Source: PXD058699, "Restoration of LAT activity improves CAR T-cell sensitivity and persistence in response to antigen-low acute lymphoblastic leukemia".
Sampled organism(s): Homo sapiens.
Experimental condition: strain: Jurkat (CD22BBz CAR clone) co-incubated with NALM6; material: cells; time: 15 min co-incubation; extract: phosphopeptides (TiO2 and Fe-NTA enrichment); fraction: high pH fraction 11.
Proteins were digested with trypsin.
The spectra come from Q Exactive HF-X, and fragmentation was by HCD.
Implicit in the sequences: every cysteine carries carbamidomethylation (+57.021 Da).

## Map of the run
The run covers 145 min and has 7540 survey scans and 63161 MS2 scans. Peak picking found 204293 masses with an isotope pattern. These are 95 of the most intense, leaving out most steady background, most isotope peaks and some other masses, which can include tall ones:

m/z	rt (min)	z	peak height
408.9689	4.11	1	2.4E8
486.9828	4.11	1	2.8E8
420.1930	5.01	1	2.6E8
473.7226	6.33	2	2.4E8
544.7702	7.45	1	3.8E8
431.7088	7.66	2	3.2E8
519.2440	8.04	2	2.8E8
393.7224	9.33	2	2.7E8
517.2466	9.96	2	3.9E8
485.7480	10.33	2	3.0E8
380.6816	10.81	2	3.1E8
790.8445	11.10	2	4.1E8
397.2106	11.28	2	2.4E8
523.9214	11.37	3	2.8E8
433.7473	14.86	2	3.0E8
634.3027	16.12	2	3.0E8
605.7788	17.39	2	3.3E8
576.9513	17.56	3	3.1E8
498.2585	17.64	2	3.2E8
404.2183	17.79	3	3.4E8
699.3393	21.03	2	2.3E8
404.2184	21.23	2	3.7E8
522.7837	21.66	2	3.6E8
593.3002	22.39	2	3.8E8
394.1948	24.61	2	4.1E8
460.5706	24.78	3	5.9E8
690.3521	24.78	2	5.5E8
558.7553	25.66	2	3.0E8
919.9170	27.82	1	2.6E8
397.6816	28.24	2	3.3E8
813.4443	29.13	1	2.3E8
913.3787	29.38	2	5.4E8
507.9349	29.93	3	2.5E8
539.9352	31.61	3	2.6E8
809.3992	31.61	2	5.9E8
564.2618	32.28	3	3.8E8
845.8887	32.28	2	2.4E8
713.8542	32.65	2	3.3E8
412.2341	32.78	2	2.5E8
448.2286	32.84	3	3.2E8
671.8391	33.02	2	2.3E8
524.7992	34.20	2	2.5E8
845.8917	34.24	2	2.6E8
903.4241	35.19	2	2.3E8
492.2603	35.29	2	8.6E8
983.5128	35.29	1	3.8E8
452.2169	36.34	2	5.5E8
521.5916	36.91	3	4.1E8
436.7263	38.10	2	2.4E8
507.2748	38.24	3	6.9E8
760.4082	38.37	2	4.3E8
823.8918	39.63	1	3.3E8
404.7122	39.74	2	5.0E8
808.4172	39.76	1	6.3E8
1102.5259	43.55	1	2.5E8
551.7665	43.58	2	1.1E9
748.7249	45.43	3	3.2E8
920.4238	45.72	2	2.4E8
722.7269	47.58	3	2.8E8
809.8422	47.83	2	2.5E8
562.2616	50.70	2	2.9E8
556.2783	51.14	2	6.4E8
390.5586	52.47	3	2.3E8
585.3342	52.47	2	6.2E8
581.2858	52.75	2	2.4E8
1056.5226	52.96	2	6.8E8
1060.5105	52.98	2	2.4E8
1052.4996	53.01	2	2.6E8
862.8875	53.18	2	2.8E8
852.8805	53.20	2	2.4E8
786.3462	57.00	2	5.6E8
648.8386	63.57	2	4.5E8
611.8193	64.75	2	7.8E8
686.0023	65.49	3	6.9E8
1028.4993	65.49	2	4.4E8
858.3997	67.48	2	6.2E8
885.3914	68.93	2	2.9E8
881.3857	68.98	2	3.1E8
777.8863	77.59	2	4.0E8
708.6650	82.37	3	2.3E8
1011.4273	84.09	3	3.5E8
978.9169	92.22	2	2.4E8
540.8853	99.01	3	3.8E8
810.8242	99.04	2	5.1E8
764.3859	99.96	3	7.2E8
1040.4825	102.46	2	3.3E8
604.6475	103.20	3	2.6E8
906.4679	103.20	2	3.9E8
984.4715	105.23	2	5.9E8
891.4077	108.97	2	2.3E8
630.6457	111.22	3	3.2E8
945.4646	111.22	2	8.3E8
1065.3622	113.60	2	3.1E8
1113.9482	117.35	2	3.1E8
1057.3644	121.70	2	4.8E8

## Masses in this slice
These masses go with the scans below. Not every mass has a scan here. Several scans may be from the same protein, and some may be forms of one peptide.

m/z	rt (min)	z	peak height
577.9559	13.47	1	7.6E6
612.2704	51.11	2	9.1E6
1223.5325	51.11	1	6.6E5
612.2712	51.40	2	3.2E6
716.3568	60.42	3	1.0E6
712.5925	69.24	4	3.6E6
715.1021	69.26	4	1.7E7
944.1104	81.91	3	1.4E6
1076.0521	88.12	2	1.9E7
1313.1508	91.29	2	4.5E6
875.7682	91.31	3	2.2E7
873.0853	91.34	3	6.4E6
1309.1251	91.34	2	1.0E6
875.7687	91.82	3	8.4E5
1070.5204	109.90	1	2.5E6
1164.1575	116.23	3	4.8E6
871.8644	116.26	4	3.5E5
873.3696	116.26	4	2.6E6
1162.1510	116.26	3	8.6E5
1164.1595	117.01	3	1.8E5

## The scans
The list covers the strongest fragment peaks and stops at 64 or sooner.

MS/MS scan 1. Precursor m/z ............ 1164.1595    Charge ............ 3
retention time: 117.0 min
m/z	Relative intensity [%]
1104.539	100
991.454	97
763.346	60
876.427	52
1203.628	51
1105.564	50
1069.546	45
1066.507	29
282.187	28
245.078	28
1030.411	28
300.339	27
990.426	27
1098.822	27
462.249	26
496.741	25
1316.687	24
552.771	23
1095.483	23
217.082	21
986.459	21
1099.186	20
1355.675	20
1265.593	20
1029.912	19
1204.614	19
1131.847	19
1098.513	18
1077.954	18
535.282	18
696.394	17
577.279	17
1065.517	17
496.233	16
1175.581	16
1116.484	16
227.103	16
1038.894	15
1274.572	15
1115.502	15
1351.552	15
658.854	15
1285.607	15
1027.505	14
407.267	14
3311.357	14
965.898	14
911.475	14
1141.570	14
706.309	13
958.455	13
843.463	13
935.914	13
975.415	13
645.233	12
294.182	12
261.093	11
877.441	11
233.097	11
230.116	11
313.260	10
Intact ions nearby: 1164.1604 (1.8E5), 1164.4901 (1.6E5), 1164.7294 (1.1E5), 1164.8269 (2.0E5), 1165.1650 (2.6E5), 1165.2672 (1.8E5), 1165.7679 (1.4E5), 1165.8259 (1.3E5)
What it could be:
#1 DETDSPTVHLGLDS(ph)DS(ph)ESELVIDLGEDHSGR(+6) (prob. 40%)
#2 DETDSPTVHLGLDSDS(ph)ES(ph)ELVIDLGEDHSGR(+6) (prob. 25%)
#3 DETDSPTVHLGLDS(ph)DSES(ph)ELVIDLGEDHSGR(+6) (prob. 20%)
Same sequence; the site is what is uncertain.
From: MYND-type zinc finger-containing chromatin reader ZMYND8 (ZMYND8, Q9ULU4)
Fragment assignments for the leading candidate: 217.08 = a2, 245.08 = b2, 462.25 = y4, 496.23 = y9^2, 552.77 = y10^2, 577.28 = y5, 645.23 = b6, 658.85 = y12^2, 706.31 = y6, 763.35 = y7, 876.43 = y8, 991.45 = y9, 1038.89 = b19-98^2, 1095.48 = b10, 1104.54 = y10, 1203.63 = y11, 1265.59 = b12, 1274.57 = y23-98^2, 1316.69 = y12

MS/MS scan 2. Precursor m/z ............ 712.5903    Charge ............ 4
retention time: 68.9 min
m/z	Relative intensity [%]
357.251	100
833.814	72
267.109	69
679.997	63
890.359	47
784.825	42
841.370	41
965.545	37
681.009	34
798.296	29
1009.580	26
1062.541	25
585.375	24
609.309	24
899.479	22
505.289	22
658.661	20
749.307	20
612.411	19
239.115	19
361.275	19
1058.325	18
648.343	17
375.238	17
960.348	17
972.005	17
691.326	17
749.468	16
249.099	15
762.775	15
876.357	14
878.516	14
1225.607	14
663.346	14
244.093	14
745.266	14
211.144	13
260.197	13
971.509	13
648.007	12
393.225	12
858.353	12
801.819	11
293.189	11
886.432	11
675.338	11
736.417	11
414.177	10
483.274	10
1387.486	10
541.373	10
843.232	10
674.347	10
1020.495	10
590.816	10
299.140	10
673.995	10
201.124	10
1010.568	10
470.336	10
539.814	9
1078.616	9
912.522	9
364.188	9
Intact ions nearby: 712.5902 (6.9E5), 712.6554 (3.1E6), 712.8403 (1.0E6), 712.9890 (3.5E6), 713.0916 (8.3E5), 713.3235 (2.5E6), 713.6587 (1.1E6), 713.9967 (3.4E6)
What it could be:
#1 QDVVGKT(ph)PPSTTVGSHS(ph)PPETPVLTR (prob. 20%)
#2 QDVVGKT(ph)PPS(ph)TTVGSHSPPETPVLTR (prob. 15%)
#3 QDVVGKT(ph)PPSTT(ph)VGSHSPPETPVLTR (prob. 10%)
#4 QDVVGKT(ph)PPST(ph)TVGSHSPPETPVLTR (prob. 10%)
Same sequence; the site is what is uncertain.
From: MYND-type zinc finger-containing chromatin reader ZMYND8 (ZMYND8, Q9ULU4), if the peptide is right
Fragment assignments for the leading candidate: 244.09 = b2, 293.19 = y5^2, 505.29 = y9^2, 585.38 = y5, 912.52 = y8, 971.51 = y19-98^2, 972.01 = y19-98^2 isotope, 1009.58 = y9, 1020.50 = y19^2

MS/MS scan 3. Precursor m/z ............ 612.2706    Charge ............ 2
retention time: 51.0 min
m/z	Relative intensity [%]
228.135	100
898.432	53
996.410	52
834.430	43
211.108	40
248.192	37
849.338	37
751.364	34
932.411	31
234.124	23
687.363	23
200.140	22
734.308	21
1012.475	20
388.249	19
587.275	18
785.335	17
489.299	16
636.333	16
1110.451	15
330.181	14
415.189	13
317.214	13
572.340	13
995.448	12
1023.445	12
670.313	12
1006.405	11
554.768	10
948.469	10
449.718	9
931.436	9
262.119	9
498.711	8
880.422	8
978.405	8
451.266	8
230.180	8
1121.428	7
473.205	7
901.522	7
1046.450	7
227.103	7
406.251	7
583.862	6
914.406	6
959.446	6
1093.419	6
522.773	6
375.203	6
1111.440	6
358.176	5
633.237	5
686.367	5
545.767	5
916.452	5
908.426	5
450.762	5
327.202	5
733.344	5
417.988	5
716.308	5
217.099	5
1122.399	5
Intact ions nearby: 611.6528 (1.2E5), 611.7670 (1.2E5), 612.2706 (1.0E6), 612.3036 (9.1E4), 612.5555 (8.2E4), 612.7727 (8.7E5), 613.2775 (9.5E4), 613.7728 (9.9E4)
What it could be:
#1 LNFDM(ox)TAS(ph)PK(+4) (prob. 99%)
From: MYND-type zinc finger-containing chromatin reader ZMYND8 (ZMYND8, Q9ULU4)
Fragment assignments: 200.14 = a2, 211.11 = b2-17, 228.14 = b2, 230.18 = y2-18, 234.12 = internal NF-28, 248.19 = y2, 262.12 = internal NF, 317.21 = y3-98, 358.18 = b3-17, 375.20 = b3, 388.25 = y4-98, 415.19 = y3, 449.72 = y8-98^2, 473.21 = b4-17, 489.30 = y5-98, 498.71 = y8^2, 587.28 = y5, 636.33 = y6-98, 670.31 = y6-64, 716.31 = y6-18, 734.31 = y6, 751.36 = y7-98, 785.34 = y7-64, 849.34 = y7, 898.43 = y8-98, 932.41 = y8-64, 978.41 = y8-18, 996.41 = y8, 1012.48 = y9-98, 1046.45 = y9-64, 1093.42 = y9-17, 1110.45 = y9

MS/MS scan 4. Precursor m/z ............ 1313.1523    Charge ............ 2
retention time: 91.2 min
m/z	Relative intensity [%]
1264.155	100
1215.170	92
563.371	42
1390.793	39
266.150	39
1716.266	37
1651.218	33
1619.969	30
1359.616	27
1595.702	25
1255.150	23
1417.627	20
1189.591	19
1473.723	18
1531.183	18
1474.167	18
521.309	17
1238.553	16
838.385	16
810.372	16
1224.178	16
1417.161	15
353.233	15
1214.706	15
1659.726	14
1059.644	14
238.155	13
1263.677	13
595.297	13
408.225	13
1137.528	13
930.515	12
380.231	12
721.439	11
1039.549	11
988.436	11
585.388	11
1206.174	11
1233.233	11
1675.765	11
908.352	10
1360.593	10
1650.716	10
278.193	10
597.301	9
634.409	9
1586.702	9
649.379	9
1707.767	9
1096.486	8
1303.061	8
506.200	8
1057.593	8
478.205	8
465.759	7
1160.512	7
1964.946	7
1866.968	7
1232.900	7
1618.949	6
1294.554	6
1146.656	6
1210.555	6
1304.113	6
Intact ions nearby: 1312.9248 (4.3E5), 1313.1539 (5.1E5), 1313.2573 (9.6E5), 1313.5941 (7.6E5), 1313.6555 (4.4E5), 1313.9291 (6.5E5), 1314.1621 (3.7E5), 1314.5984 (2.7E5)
What it could be:
#1 T(ph)GQAGSLSGS(ph)PK(+4)PFSPQLSAPITTK(+4) (prob. 65%)
#2 T(ph)GQAGSLS(ph)GSPK(+4)PFSPQLSAPITTK(+4) (prob. 15%)
Same sequence; the site is what is uncertain.
From: MYND-type zinc finger-containing chromatin reader ZMYND8 (ZMYND8, Q9ULU4), if the peptide is right
Fragment assignments for the leading candidate: 353.23 = y3, 563.37 = y5, 597.30 = b7-98, 634.41 = y6, 721.44 = y7, 908.35 = b10-98, 1059.64 = y10, 1137.53 = b12-98, 1146.66 = y11, 1264.16 = precursor-98^2, 1390.79 = y13, 1619.97 = y15, 1964.95 = b20-98

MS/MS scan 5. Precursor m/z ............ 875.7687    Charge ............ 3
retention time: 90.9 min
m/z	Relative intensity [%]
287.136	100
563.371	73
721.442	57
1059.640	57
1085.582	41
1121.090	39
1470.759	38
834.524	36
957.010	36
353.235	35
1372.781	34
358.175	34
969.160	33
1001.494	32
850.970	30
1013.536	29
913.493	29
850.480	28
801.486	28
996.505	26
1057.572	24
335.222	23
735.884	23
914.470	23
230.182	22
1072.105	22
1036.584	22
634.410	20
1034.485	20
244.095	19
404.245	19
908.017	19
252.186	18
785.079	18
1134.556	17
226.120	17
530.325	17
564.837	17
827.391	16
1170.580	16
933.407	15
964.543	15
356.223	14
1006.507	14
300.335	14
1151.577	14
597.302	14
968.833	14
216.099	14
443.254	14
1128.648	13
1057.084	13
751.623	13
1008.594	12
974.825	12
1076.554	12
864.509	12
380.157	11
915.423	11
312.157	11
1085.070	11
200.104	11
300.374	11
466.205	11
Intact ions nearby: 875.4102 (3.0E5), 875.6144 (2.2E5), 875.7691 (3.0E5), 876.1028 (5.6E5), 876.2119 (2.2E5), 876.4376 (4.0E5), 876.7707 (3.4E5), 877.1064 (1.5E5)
What it could be:
#1 TGQAGSLSGS(ph)PK(+4)PFS(ph)PQLSAPITTK(+4) (prob. 98%)
From: MYND-type zinc finger-containing chromatin reader ZMYND8 (ZMYND8, Q9ULU4)
Fragment assignments: 200.10 = internal QA, 216.10 = internal AGS, 226.12 = internal PQ, 230.18 = internal PK(+4), 252.19 = y2, 287.14 = b3, 335.22 = y3-18, 353.24 = y3, 358.18 = b4, 530.33 = y10^2, 563.37 = y5, 564.84 = y11-98^2, 597.30 = b7-18, 634.41 = y6, 721.44 = y7, 735.88 = y13^2, 801.49 = y15-98^2, 834.52 = y8, 850.48 = y15^2, 913.49 = y17-98^2, 957.01 = y18-98^2, 1057.57 = b12-98, 1059.64 = y10, 1085.58 = y21-98^2, 1121.09 = y22-98^2, 1128.65 = y11-98, 1134.56 = y21^2, 1372.78 = y13-98, 1470.76 = y13

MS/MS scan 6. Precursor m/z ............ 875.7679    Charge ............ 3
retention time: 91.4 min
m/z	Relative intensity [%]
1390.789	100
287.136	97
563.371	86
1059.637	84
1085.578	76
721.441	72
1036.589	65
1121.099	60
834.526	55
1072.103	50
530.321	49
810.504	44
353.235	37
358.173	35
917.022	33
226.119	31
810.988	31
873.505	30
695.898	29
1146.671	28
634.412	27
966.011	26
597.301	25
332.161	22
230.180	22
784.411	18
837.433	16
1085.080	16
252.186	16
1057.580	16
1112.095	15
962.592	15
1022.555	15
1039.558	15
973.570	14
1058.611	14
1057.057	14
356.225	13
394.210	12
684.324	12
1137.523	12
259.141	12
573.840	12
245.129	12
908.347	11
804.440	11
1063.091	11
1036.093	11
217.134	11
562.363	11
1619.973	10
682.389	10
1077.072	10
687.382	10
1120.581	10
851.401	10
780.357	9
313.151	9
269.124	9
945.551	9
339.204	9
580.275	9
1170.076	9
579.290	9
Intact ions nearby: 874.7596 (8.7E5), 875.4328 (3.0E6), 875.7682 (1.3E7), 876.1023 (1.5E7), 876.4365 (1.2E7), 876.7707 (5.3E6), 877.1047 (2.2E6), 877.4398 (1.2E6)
Same precursor as scan 5 and at about the same time. A modification may sit on another residue here, which would move the fragments between the two sites. Shared peaks include scan 5's y2, y3, y5, y6, y7, y8, y10 and y10^2.
What it could be:
#1 TGQAGS(ph)LSGS(ph)PK(+4)PFSPQLSAPITTK(+4) (prob. 99%)
From: MYND-type zinc finger-containing chromatin reader ZMYND8 (ZMYND8, Q9ULU4)
Fragment assignments: 217.13 = internal PF-28, 226.12 = internal PQ, 230.18 = internal PK(+4), 245.13 = internal PF, 252.19 = y2, 259.14 = a3, 269.12 = b3-18, 287.14 = b3, 313.15 = internal SPQ, 332.16 = internal PFS, 339.20 = internal PQL, 353.24 = y3, 358.17 = b4, 530.32 = y10^2, 563.37 = y5, 573.84 = y11^2, 597.30 = b7-98, 634.41 = y6, 687.38 = y13-17^2, 695.90 = y13^2, 721.44 = y7, 834.53 = y8, 873.51 = y17-98^2, 908.35 = b10-98, 917.02 = y18-98^2, 945.55 = y9-17, 962.59 = y9, 966.01 = y18^2, 973.57 = y19-98^2, 1022.56 = y19^2, 1057.06 = y20-98^2, 1059.64 = y10, 1085.58 = y21-98^2, 1121.10 = y22-98^2, 1137.52 = b12-98, 1146.67 = y11, 1170.08 = y22^2, 1390.79 = y13, 1619.97 = y15

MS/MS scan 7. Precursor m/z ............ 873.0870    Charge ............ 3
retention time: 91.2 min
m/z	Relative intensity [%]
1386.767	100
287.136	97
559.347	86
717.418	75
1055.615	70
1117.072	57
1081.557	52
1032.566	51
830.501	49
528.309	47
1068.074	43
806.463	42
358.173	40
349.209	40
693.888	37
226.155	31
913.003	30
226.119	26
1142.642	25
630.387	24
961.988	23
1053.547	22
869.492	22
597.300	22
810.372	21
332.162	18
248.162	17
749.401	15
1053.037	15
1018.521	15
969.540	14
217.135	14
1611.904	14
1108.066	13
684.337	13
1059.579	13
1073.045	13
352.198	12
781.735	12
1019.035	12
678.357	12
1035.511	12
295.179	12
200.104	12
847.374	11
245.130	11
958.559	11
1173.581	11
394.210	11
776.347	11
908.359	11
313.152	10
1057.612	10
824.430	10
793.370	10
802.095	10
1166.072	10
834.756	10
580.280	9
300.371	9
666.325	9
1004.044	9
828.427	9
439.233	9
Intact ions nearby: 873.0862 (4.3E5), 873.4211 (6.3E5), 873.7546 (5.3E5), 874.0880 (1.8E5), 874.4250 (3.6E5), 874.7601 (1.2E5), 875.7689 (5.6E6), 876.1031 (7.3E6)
Against scan 6, the neutral mass is about 8.04 Da lighter. Shared peaks include that scan's b3 and b4. Shifted by that mass, divided by the ion's charge: that scan's y15 to 1611.90, y18^2 to 961.99, y19^2 to 1018.52.
What it could be:
#1 TGQAGS(ph)LSGS(ph)PKPFSPQLSAPITTK (prob. 98%)
From: MYND-type zinc finger-containing chromatin reader ZMYND8 (ZMYND8, Q9ULU4)
Fragment assignments: 200.10 = internal QA, 217.14 = internal PF-28, 226.12 = internal PQ, 226.16 = internal PK, 245.13 = internal PF, 248.16 = y2, 287.14 = b3, 313.15 = internal SPQ, 332.16 = internal PFS, 349.21 = y3, 358.17 = b4, 528.31 = y10^2, 559.35 = y5, 597.30 = b7-98, 630.39 = y6, 684.34 = b8-98, 693.89 = y13^2, 717.42 = y7, 806.46 = y15^2, 830.50 = y8, 869.49 = y17-98^2, 908.36 = b10-98, 913.00 = y18-98^2, 958.56 = y9, 961.99 = y18^2, 969.54 = y19-98^2, 1018.52 = y19^2, 1053.04 = y20-98^2, 1053.55 = y20-98^2 isotope, 1055.62 = y10, 1081.56 = y21-98^2, 1117.07 = y22-98^2, 1142.64 = y11, 1386.77 = y13, 1611.90 = y15

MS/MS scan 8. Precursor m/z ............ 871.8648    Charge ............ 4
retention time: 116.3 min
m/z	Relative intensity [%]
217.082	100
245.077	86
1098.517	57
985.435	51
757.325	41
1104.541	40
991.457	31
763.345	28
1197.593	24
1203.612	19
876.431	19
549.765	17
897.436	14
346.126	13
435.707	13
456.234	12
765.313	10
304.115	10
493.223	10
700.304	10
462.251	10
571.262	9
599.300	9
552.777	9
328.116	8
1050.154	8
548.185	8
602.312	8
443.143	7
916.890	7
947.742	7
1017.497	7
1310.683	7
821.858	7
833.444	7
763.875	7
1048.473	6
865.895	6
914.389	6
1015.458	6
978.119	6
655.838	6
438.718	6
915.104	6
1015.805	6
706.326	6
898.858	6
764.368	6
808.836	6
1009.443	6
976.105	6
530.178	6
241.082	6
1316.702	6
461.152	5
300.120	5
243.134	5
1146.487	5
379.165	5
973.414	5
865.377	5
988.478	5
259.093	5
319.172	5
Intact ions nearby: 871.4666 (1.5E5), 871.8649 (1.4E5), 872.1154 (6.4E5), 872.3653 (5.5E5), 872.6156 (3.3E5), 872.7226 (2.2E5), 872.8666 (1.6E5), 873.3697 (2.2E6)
What it could be:
#1 DETDSPTVHLGLDS(ph)DS(ph)ESELVIDLGEDHSGR (prob. 45%)
#2 DETDSPT(ph)VHLGLDS(ph)DSESELVIDLGEDHSGR (prob. 25%)
#3 DETDSPT(ph)VHLGLDSDS(ph)ESELVIDLGEDHSGR (prob. 10%)
#4 DETDS(ph)PTVHLGLDS(ph)DSESELVIDLGEDHSGR (prob. 5%)
Same sequence; the site is what is uncertain.
From: MYND-type zinc finger-containing chromatin reader ZMYND8 (ZMYND8, Q9ULU4)
Fragment assignments for the leading candidate: 217.08 = a2, 243.13 = internal EL, 245.08 = b2, 300.12 = internal DSP, 304.12 = internal TDS, 319.17 = y3, 328.12 = b3-18, 346.13 = b3, 379.17 = y7^2, 435.71 = y8^2, 443.14 = b4-18, 456.23 = y4, 461.15 = b4, 493.22 = y9^2, 530.18 = b5-18, 548.19 = b5, 549.77 = y10^2, 571.26 = y5, 599.30 = y11^2, 655.84 = y12^2, 700.30 = y6, 757.33 = y7, 763.88 = y14^2, 765.31 = b14-18^2, 985.44 = y9, 1098.52 = y10, 1146.49 = y21-98^2, 1197.59 = y11, 1310.68 = y12

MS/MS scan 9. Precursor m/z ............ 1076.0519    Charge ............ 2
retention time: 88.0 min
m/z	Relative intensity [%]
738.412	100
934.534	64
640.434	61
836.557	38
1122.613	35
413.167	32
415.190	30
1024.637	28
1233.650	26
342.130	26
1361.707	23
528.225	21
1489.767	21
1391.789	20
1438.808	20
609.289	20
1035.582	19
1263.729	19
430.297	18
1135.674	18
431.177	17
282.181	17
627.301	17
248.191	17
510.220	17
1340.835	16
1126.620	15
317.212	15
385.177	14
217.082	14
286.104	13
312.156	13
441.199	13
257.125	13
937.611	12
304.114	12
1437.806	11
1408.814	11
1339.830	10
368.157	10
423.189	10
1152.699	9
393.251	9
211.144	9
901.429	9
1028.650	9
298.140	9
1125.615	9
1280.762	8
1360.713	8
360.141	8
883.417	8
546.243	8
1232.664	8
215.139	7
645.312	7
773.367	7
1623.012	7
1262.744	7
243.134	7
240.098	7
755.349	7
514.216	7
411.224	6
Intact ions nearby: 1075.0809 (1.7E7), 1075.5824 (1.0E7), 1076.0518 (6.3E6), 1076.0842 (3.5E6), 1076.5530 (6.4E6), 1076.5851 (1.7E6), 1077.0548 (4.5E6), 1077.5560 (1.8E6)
What it could be:
#1 ELSESVQQQSTPVPLIS(ph)PK(+4) (prob. 99%)
From: MYND-type zinc finger-containing chromatin reader ZMYND8 (ZMYND8, Q9ULU4)
Fragment assignments: 211.14 = internal PL, 215.14 = a2, 217.08 = internal SE, 243.13 = b2, 248.19 = y2, 257.13 = internal QQ, 286.10 = internal SES-18, 304.11 = internal SES, 312.16 = b3-18, 317.21 = y3-98, 415.19 = y3, 430.30 = y4-98, 441.20 = b4-18, 546.24 = b5, 627.30 = b6-18, 640.43 = y6-98, 645.31 = b6, 738.41 = y6, 773.37 = b7, 836.56 = y8-98, 883.42 = b8-18, 901.43 = b8, 934.53 = y8, 937.61 = y9-98, 1024.64 = y10-98, 1035.58 = y9, 1122.61 = y10, 1152.70 = y11-98, 1232.66 = y11-18, 1233.65 = y11-17, 1280.76 = y12-98, 1360.71 = y12-18, 1361.71 = y12-17, 1408.81 = y13-98, 1489.77 = y13-17

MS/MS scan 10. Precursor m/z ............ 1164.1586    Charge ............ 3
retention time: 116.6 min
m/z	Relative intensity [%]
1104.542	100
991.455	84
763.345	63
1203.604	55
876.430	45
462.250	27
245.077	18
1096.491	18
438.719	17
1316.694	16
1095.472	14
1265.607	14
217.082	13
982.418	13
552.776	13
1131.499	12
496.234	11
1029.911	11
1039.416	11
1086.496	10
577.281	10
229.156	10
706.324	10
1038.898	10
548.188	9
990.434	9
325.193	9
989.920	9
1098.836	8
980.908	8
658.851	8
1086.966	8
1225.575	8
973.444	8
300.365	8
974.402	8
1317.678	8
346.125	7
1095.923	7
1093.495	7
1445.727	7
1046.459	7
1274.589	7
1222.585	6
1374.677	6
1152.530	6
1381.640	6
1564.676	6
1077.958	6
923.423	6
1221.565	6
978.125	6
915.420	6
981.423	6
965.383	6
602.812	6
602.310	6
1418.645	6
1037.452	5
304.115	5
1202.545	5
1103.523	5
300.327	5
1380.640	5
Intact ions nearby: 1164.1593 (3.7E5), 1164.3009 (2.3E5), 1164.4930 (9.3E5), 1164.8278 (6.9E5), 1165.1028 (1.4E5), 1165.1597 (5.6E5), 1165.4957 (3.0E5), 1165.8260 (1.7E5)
What it could be:
#1 DETDSPTVHLGLDS(ph)DS(ph)ESELVIDLGEDHSGR(+6) (prob. 50%)
#2 DETDSPTVHLGLDS(ph)DSES(ph)ELVIDLGEDHSGR(+6) (prob. 30%)
#3 DETDSPTVHLGLDSDS(ph)ES(ph)ELVIDLGEDHSGR(+6) (prob. 20%)
Same sequence; the site is what is uncertain.
From: MYND-type zinc finger-containing chromatin reader ZMYND8 (ZMYND8, Q9ULU4)
Fragment assignments for the leading candidate: 217.08 = a2, 245.08 = b2, 304.12 = internal TDS, 325.19 = y3, 346.13 = b3, 438.72 = y8^2, 462.25 = y4, 496.23 = y9^2, 548.19 = b5, 552.78 = y10^2, 577.28 = y5, 602.31 = y11^2, 602.81 = y11^2 isotope, 658.85 = y12^2, 706.32 = y6, 763.35 = y7, 876.43 = y8, 923.42 = y17-98^2, 973.44 = y9-18, 982.42 = b9, 991.46 = y9, 1038.90 = b19-98^2, 1104.54 = y10, 1131.50 = precursor-98^3, 1152.53 = b11, 1203.60 = y11, 1265.61 = b12, 1274.59 = y23-98^2, 1316.69 = y12, 1380.64 = b13, 1381.64 = b13 isotope, 1445.73 = y13, 1564.68 = b15-98

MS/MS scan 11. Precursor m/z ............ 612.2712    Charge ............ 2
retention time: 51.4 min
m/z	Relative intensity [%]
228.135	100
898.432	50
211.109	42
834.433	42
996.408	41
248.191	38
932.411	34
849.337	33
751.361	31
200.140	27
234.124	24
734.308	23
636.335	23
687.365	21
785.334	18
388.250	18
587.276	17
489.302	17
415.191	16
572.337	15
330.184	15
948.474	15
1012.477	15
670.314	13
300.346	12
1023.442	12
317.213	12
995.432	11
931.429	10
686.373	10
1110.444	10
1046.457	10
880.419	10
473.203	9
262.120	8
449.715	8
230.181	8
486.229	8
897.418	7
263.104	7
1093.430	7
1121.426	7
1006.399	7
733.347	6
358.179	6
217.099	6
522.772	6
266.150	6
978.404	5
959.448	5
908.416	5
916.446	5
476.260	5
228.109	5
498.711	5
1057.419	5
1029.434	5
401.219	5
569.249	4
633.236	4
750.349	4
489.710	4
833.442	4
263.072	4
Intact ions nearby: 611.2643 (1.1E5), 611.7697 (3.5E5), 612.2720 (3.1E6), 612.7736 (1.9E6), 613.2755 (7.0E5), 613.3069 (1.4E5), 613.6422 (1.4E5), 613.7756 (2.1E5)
Same precursor as scan 3 and at about the same time. Recurring here: scan 3's y2, y3, y5, y6, y7, y8, y8^2 and y9.
What it could be:
#1 LNFDM(ox)TAS(ph)PK(+4) (prob. 99%)
From: MYND-type zinc finger-containing chromatin reader ZMYND8 (ZMYND8, Q9ULU4)
Fragment assignments: 200.14 = a2, 211.11 = b2-17, 228.14 = b2, 230.18 = y2-18, 234.12 = internal NF-28, 248.19 = y2, 262.12 = internal NF, 263.07 = internal DM(ox), 263.10 = internal FD, 317.21 = y3-98, 358.18 = b3-17, 388.25 = y4-98, 415.19 = y3, 449.72 = y8-98^2, 473.20 = b4-17, 486.23 = y4, 489.30 = y5-98, 498.71 = y8^2, 587.28 = y5, 636.34 = y6-98, 670.31 = y6-64, 734.31 = y6, 751.36 = y7-98, 849.34 = y7, 898.43 = y8-98, 932.41 = y8-64, 978.40 = y8-18, 996.41 = y8, 1012.48 = y9-98, 1046.46 = y9-64, 1093.43 = y9-17, 1110.44 = y9

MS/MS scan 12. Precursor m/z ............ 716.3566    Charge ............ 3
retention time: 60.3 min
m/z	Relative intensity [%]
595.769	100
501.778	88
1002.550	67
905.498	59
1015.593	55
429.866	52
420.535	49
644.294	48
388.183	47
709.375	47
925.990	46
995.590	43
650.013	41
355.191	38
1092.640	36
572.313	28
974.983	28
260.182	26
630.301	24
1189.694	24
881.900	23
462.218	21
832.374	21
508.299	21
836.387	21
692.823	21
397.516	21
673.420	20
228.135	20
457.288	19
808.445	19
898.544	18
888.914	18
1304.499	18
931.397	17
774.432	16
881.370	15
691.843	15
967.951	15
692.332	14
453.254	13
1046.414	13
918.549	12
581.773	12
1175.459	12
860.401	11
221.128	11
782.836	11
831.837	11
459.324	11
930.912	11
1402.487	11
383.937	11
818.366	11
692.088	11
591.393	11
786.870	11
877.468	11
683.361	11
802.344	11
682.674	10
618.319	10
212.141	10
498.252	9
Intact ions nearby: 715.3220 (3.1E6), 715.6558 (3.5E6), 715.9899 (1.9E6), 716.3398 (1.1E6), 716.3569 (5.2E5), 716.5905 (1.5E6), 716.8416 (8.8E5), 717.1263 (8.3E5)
What it could be:
#1 TPPSTTVGSHS(ph)PPETPVLTR(+6) (prob. 55%)
#2 TPPSTTVGS(ph)HSPPETPVLTR(+6) (prob. 15%)
#3 TPPSTT(ph)VGSHSPPETPVLTR(+6) (prob. 5%)
Same sequence; the site is what is uncertain.
From: MYND-type zinc finger-containing chromatin reader ZMYND8 (ZMYND8, Q9ULU4), if the peptide is right
Fragment assignments for the leading candidate: 508.30 = y9^2, 591.39 = y5, 682.67 = y19^3, 683.36 = y13-98^2, 818.37 = b16-18^2, 877.47 = y17-98^2, 918.55 = y8, 925.99 = y18-98^2, 974.98 = y18^2, 1015.59 = y9

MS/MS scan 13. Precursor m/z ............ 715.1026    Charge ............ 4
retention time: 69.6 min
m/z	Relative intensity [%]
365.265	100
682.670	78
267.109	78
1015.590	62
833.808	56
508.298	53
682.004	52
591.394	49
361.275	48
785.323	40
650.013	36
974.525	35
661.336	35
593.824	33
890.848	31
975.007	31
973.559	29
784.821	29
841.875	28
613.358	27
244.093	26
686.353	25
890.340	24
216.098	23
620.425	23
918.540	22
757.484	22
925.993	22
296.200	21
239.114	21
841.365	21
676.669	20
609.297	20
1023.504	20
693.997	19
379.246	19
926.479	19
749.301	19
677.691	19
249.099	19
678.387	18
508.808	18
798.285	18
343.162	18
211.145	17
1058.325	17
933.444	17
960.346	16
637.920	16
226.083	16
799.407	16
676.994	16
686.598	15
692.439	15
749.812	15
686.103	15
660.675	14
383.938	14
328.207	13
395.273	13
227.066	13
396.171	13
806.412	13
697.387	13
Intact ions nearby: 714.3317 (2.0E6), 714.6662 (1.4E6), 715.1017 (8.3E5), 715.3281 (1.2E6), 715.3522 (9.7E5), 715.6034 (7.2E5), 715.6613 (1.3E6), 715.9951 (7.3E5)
What it could be:
#1 QDVVGK(+4)T(ph)PPSTTVGSHS(ph)PPETPVLTR(+6) (prob. 30%)
#2 QDVVGK(+4)T(ph)PPS(ph)TTVGSHSPPETPVLTR(+6) (prob. 15%)
#3 QDVVGK(+4)T(ph)PPSTT(ph)VGSHSPPETPVLTR(+6) (prob. 15%)
#4 QDVVGK(+4)T(ph)PPST(ph)TVGSHSPPETPVLTR(+6) (prob. 10%)
Same sequence; the site is what is uncertain.
From: MYND-type zinc finger-containing chromatin reader ZMYND8 (ZMYND8, Q9ULU4), if the peptide is right
Fragment assignments for the leading candidate: 216.10 = a2, 226.08 = b2-18, 227.07 = b2-17, 244.09 = b2, 296.20 = y5^2, 343.16 = b3, 395.27 = y3, 508.30 = y9^2, 591.39 = y5, 613.36 = b6-18, 682.67 = y19^3, 692.44 = y6, 918.54 = y8, 925.99 = y18-98^2, 974.53 = y19-98^2, 1015.59 = y9, 1023.50 = y19^2

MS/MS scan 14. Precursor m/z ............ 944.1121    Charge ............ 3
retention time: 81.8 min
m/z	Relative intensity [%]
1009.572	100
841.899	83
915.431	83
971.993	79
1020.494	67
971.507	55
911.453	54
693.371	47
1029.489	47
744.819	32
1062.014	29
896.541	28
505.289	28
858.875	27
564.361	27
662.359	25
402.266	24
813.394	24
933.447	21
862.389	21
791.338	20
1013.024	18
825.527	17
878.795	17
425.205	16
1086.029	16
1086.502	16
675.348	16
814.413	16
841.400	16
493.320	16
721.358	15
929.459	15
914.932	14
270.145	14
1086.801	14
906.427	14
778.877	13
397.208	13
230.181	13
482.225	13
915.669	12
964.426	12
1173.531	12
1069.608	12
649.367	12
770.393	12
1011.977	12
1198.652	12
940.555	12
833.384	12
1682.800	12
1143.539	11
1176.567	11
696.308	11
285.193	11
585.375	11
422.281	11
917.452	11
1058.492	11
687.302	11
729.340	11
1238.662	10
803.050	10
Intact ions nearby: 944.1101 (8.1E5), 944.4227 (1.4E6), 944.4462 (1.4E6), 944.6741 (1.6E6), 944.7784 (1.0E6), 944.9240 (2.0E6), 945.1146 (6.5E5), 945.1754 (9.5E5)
What it could be:
#1 (pyro)-QDVVGKT(ph)PPSTTVGSHS(ph)PPETPVLTR (prob. 85%)
From: MYND-type zinc finger-containing chromatin reader ZMYND8 (ZMYND8, Q9ULU4)
Fragment assignments: 285.19 = internal VGK, 397.21 = a4, 425.21 = b4, 482.23 = b5, 505.29 = y9^2, 585.38 = y5, 729.34 = y13^2, 778.88 = y14^2, 791.34 = b7, 862.39 = b17-98^2, 911.45 = precursor-98^3, 914.93 = y17-17^2, 971.51 = y19-98^2, 1009.57 = y9, 1011.98 = y19-17^2, 1020.49 = y19^2, 1062.01 = y20-98^2, 1173.53 = b11, 1176.57 = y10

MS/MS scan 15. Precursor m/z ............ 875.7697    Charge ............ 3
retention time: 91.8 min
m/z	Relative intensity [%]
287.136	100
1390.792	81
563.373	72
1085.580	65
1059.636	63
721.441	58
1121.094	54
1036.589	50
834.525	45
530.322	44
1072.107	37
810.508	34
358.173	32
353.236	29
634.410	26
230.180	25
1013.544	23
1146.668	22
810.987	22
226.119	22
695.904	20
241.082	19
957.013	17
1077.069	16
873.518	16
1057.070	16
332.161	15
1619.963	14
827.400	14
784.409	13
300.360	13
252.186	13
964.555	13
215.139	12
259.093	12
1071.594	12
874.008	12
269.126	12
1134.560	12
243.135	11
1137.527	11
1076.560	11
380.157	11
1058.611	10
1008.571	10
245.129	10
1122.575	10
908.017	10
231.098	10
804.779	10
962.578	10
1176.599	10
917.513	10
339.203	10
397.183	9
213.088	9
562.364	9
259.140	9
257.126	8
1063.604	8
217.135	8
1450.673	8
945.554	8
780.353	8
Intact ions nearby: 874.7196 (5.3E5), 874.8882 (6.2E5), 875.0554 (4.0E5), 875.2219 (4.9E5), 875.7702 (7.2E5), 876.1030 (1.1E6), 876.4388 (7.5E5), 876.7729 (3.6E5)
Same precursor as scan 5. A modification may sit on another residue here, which would move the fragments between the two sites. Recurring here: that scan's y3, y5, y6, y7, y8, y10, y10^2 and y21^2.
What it could be:
#1 TGQAGSLS(ph)GS(ph)PK(+4)PFSPQLSAPITTK(+4) (prob. 98%)
From: MYND-type zinc finger-containing chromatin reader ZMYND8 (ZMYND8, Q9ULU4)
Fragment assignments: 215.14 = internal IT, 217.14 = internal PF-28, 226.12 = internal PQ, 230.18 = internal PK(+4), 245.13 = internal PF, 252.19 = y2, 257.13 = internal GQA, 259.14 = a3, 269.13 = b3-18, 287.14 = b3, 332.16 = internal PFS, 339.20 = internal PQL, 353.24 = y3, 358.17 = b4, 397.18 = b5-18, 530.32 = y10^2, 563.37 = y5, 634.41 = y6, 695.90 = y13^2, 721.44 = y7, 834.53 = y8, 945.55 = y9-17, 957.01 = y18-98^2, 962.58 = y9, 1013.54 = y19-98^2, 1057.07 = y20-98^2, 1059.64 = y10, 1085.58 = y21-98^2, 1121.09 = y22-98^2, 1134.56 = y21^2, 1137.53 = b12-98, 1146.67 = y11, 1390.79 = y13, 1619.96 = y15

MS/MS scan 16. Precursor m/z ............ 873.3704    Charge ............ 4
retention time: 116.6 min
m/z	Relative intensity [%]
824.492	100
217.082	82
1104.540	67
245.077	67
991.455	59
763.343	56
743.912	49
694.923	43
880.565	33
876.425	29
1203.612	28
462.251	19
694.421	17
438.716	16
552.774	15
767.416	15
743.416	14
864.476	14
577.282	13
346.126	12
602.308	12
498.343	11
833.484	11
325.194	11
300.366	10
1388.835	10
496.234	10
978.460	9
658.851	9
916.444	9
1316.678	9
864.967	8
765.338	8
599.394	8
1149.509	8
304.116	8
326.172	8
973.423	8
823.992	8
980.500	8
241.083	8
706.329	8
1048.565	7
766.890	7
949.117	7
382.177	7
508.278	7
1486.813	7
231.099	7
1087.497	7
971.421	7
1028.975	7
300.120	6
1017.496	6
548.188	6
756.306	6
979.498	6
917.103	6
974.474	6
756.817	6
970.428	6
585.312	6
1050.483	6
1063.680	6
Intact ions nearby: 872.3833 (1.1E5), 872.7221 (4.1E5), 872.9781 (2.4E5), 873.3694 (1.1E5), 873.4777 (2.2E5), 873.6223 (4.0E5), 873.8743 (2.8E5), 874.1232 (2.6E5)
What it could be:
#1 DETDSPTVHLGLDS(ph)DS(ph)ESELVIDLGEDHSGR(+6) (prob. 25%)
#2 DETDS(ph)PTVHLGLDS(ph)DSESELVIDLGEDHSGR(+6) (prob. 20%)
#3 DETDSPT(ph)VHLGLDS(ph)DSESELVIDLGEDHSGR(+6) (prob. 15%)
#4 DETDS(ph)PTVHLGLDSDS(ph)ESELVIDLGEDHSGR(+6) (prob. 15%)
Same sequence; the site is what is uncertain.
From: MYND-type zinc finger-containing chromatin reader ZMYND8 (ZMYND8, Q9ULU4), if the peptide is right
Fragment assignments for the leading candidate: 217.08 = a2, 231.10 = internal ET, 245.08 = b2, 300.12 = internal DSP, 304.12 = internal TDS, 325.19 = y3, 346.13 = b3, 382.18 = y7^2, 438.72 = y8^2, 462.25 = y4, 496.23 = y9^2, 548.19 = b5, 552.77 = y10^2, 577.28 = y5, 602.31 = y11^2, 658.85 = y12^2, 706.33 = y6, 763.34 = y7, 766.89 = y14^2, 876.43 = y8, 991.46 = y9, 1104.54 = y10, 1149.51 = y21-98^2, 1203.61 = y11, 1316.68 = y12

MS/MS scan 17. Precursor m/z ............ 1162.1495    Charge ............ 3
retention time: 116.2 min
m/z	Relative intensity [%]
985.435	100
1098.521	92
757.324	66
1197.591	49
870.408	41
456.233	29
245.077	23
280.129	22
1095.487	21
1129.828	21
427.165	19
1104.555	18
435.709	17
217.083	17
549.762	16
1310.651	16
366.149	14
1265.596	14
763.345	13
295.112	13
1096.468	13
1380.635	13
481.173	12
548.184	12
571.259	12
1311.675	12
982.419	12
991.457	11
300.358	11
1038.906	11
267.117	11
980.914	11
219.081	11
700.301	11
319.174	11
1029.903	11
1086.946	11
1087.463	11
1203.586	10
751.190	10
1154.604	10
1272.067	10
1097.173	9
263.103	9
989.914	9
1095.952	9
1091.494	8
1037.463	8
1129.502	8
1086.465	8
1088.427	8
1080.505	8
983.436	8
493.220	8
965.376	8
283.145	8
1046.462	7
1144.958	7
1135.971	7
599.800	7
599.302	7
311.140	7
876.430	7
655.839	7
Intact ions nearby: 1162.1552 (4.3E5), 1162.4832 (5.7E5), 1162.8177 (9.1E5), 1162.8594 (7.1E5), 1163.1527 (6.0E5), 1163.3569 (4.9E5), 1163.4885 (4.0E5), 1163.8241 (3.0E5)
What it could be:
#1 DETDSPTVHLGLDSDS(ph)ES(ph)ELVIDLGEDHSGR (prob. 40%)
#2 DETDSPTVHLGLDS(ph)DS(ph)ESELVIDLGEDHSGR (prob. 35%)
#3 DETDSPTVHLGLDS(ph)DSES(ph)ELVIDLGEDHSGR (prob. 20%)
Same sequence; the site is what is uncertain.
From: MYND-type zinc finger-containing chromatin reader ZMYND8 (ZMYND8, Q9ULU4)
Fragment assignments for the leading candidate: 217.08 = a2, 245.08 = b2, 319.17 = y3, 435.71 = y8^2, 456.23 = y4, 493.22 = y9^2, 548.18 = b5, 549.76 = y10^2, 571.26 = y5, 599.30 = y11^2, 599.80 = y11^2 isotope, 655.84 = y12^2, 700.30 = y6, 757.32 = y7, 870.41 = y8, 982.42 = b9, 985.44 = y9, 1038.91 = b19-98^2, 1080.51 = y10-18, 1095.49 = b10, 1098.52 = y10, 1129.50 = precursor-98^3, 1129.83 = precursor-98^3 isotope, 1197.59 = y11, 1265.60 = b12, 1380.64 = b13

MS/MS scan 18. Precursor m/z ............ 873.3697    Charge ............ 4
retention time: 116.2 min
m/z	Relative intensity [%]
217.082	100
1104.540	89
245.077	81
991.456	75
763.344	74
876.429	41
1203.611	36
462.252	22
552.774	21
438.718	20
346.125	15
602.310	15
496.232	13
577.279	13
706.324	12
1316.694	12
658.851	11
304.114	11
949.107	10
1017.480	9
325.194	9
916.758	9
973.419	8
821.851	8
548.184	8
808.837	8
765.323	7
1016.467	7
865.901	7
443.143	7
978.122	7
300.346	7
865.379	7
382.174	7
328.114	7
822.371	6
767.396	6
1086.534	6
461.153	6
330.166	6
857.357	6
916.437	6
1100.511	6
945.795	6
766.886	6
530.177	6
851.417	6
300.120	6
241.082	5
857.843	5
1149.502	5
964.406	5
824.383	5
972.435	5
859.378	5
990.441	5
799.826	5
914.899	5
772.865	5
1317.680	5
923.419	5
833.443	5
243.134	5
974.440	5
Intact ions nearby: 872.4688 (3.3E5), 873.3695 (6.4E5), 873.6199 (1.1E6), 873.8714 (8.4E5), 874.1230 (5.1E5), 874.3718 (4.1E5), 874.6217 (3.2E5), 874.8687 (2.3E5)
What it could be:
#1 DETDSPTVHLGLDS(ph)DS(ph)ESELVIDLGEDHSGR(+6) (prob. 55%)
#2 DETDSPT(ph)VHLGLDSDS(ph)ESELVIDLGEDHSGR(+6) (prob. 15%)
#3 DETDSPT(ph)VHLGLDS(ph)DSESELVIDLGEDHSGR(+6) (prob. 10%)
Same sequence; the site is what is uncertain.
From: MYND-type zinc finger-containing chromatin reader ZMYND8 (ZMYND8, Q9ULU4), if the peptide is right
Fragment assignments for the leading candidate: 217.08 = a2, 243.13 = internal EL, 245.08 = b2, 300.12 = internal DSP, 304.11 = internal TDS, 325.19 = y3, 328.11 = b3-18, 330.17 = internal SEL, 346.13 = b3, 382.17 = y7^2, 438.72 = y8^2, 443.14 = b4-18, 461.15 = b4, 462.25 = y4, 496.23 = y9^2, 530.18 = b5-18, 548.18 = b5, 552.77 = y10^2, 577.28 = y5, 602.31 = y11^2, 658.85 = y12^2, 706.32 = y6, 763.34 = y7, 766.89 = y14^2, 876.43 = y8, 964.41 = b9-18, 991.46 = y9, 1086.53 = y10-18, 1104.54 = y10, 1149.50 = y21-98^2, 1203.61 = y11, 1316.69 = y12

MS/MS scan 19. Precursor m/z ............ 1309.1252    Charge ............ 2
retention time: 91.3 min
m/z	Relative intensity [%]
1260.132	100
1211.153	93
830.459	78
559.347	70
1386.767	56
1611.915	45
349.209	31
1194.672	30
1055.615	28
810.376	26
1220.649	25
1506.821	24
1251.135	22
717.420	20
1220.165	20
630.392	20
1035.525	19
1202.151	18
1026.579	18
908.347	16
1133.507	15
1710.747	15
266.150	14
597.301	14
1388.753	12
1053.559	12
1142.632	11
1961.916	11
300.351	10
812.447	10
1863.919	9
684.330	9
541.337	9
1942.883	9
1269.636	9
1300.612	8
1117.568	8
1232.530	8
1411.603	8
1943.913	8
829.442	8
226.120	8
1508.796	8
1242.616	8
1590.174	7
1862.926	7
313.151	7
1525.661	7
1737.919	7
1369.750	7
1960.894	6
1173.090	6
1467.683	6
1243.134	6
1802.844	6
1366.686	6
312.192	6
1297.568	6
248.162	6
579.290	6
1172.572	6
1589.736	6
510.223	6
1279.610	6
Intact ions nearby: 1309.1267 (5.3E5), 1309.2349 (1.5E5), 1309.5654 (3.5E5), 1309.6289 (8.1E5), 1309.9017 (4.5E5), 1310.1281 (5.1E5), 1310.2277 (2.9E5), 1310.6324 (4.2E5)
Same neutral mass as scan 7, in a different charge state and at about the same time. A modification may sit on another residue here, which would move the fragments between the two sites. Shared peaks include that scan's y3, y5, y6, y7, y10, y11, y13 and y15.
What it could be:
#1 T(ph)GQAGSLSGS(ph)PKPFSPQLSAPITTK (prob. 65%)
#2 TGQAGSLS(ph)GS(ph)PKPFSPQLSAPITTK (prob. 15%)
#3 TGQAGS(ph)LSGS(ph)PKPFSPQLSAPITTK (prob. 5%)
Same sequence; the site is what is uncertain.
From: MYND-type zinc finger-containing chromatin reader ZMYND8 (ZMYND8, Q9ULU4)
Fragment assignments for the leading candidate: 226.12 = internal PQ, 248.16 = y2, 312.19 = internal PIT, 313.15 = internal SPQ, 349.21 = y3, 541.34 = y5-18, 559.35 = y5, 597.30 = b7-98, 630.39 = y6, 684.33 = b8-98, 717.42 = y7, 908.35 = b10-98, 1055.62 = y10, 1117.57 = y22-17^2, 1133.51 = b12-98, 1142.63 = y11, 1260.13 = precursor-98^2, 1300.61 = precursor-17^2, 1369.75 = y13-17, 1386.77 = y13, 1611.92 = y15, 1802.84 = b18-98

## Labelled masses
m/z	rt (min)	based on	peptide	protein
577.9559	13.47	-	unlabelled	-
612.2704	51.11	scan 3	LNFDM(ox)TAS(ph)PK(+4)	ZMYND8
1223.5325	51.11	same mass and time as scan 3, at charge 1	LNFDM(ox)TAS(ph)PK(+4)	ZMYND8
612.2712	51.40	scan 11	LNFDM(ox)TAS(ph)PK(+4)	ZMYND8
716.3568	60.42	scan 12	TPPSTTVGSHS(ph)PPETPVLTR(+6) (uncertain)	ZMYND8, if the peptide is right
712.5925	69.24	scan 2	QDVVGKT(ph)PPSTTVGSHS(ph)PPETPVLTR (only a guess)	ZMYND8, if the peptide is right
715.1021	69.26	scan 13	QDVVGK(+4)T(ph)PPSTTVGSHS(ph)PPETPVLTR(+6) (only a guess)	ZMYND8, if the peptide is right
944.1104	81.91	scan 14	(pyro)-QDVVGKT(ph)PPSTTVGSHS(ph)PPETPVLTR	ZMYND8
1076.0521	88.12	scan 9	ELSESVQQQSTPVPLIS(ph)PK(+4)	ZMYND8
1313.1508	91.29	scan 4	T(ph)GQAGSLSGS(ph)PK(+4)PFSPQLSAPITTK(+4) (uncertain)	ZMYND8, if the peptide is right
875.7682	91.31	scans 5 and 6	TGQAGS(ph)LSGS(ph)PK(+4)PFSPQLSAPITTK(+4)	ZMYND8
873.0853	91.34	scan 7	TGQAGS(ph)LSGS(ph)PKPFSPQLSAPITTK	ZMYND8
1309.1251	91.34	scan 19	T(ph)GQAGSLSGS(ph)PKPFSPQLSAPITTK (site uncertain)	ZMYND8
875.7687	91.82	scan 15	TGQAGSLS(ph)GS(ph)PK(+4)PFSPQLSAPITTK(+4)	ZMYND8
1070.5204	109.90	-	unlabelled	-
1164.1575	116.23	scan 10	DETDSPTVHLGLDS(ph)DS(ph)ESELVIDLGEDHSGR(+6) (site uncertain)	ZMYND8
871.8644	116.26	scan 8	DETDSPTVHLGLDS(ph)DS(ph)ESELVIDLGEDHSGR (site uncertain)	ZMYND8
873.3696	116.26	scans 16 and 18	DETDSPTVHLGLDS(ph)DS(ph)ESELVIDLGEDHSGR(+6) (uncertain)	ZMYND8, if the peptide is right
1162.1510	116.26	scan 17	DETDSPTVHLGLDSDS(ph)ES(ph)ELVIDLGEDHSGR (site uncertain)	ZMYND8
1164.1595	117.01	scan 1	DETDSPTVHLGLDS(ph)DS(ph)ESELVIDLGEDHSGR(+6) (site uncertain)	ZMYND8

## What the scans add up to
- Scans 1, 3, 5, 6, 7, 8, 9, 10, 11, 14, 15, 17 and 19: 5 peptides of MYND-type zinc finger-containing chromatin reader ZMYND8 (ZMYND8, Q9ULU4). These scans cover residues 399-408, 481-505, 531-549, 694-724 and 740-765 of its 1186 residues. Scans 2, 4, 12, 13, 16 and 18 may belong here too.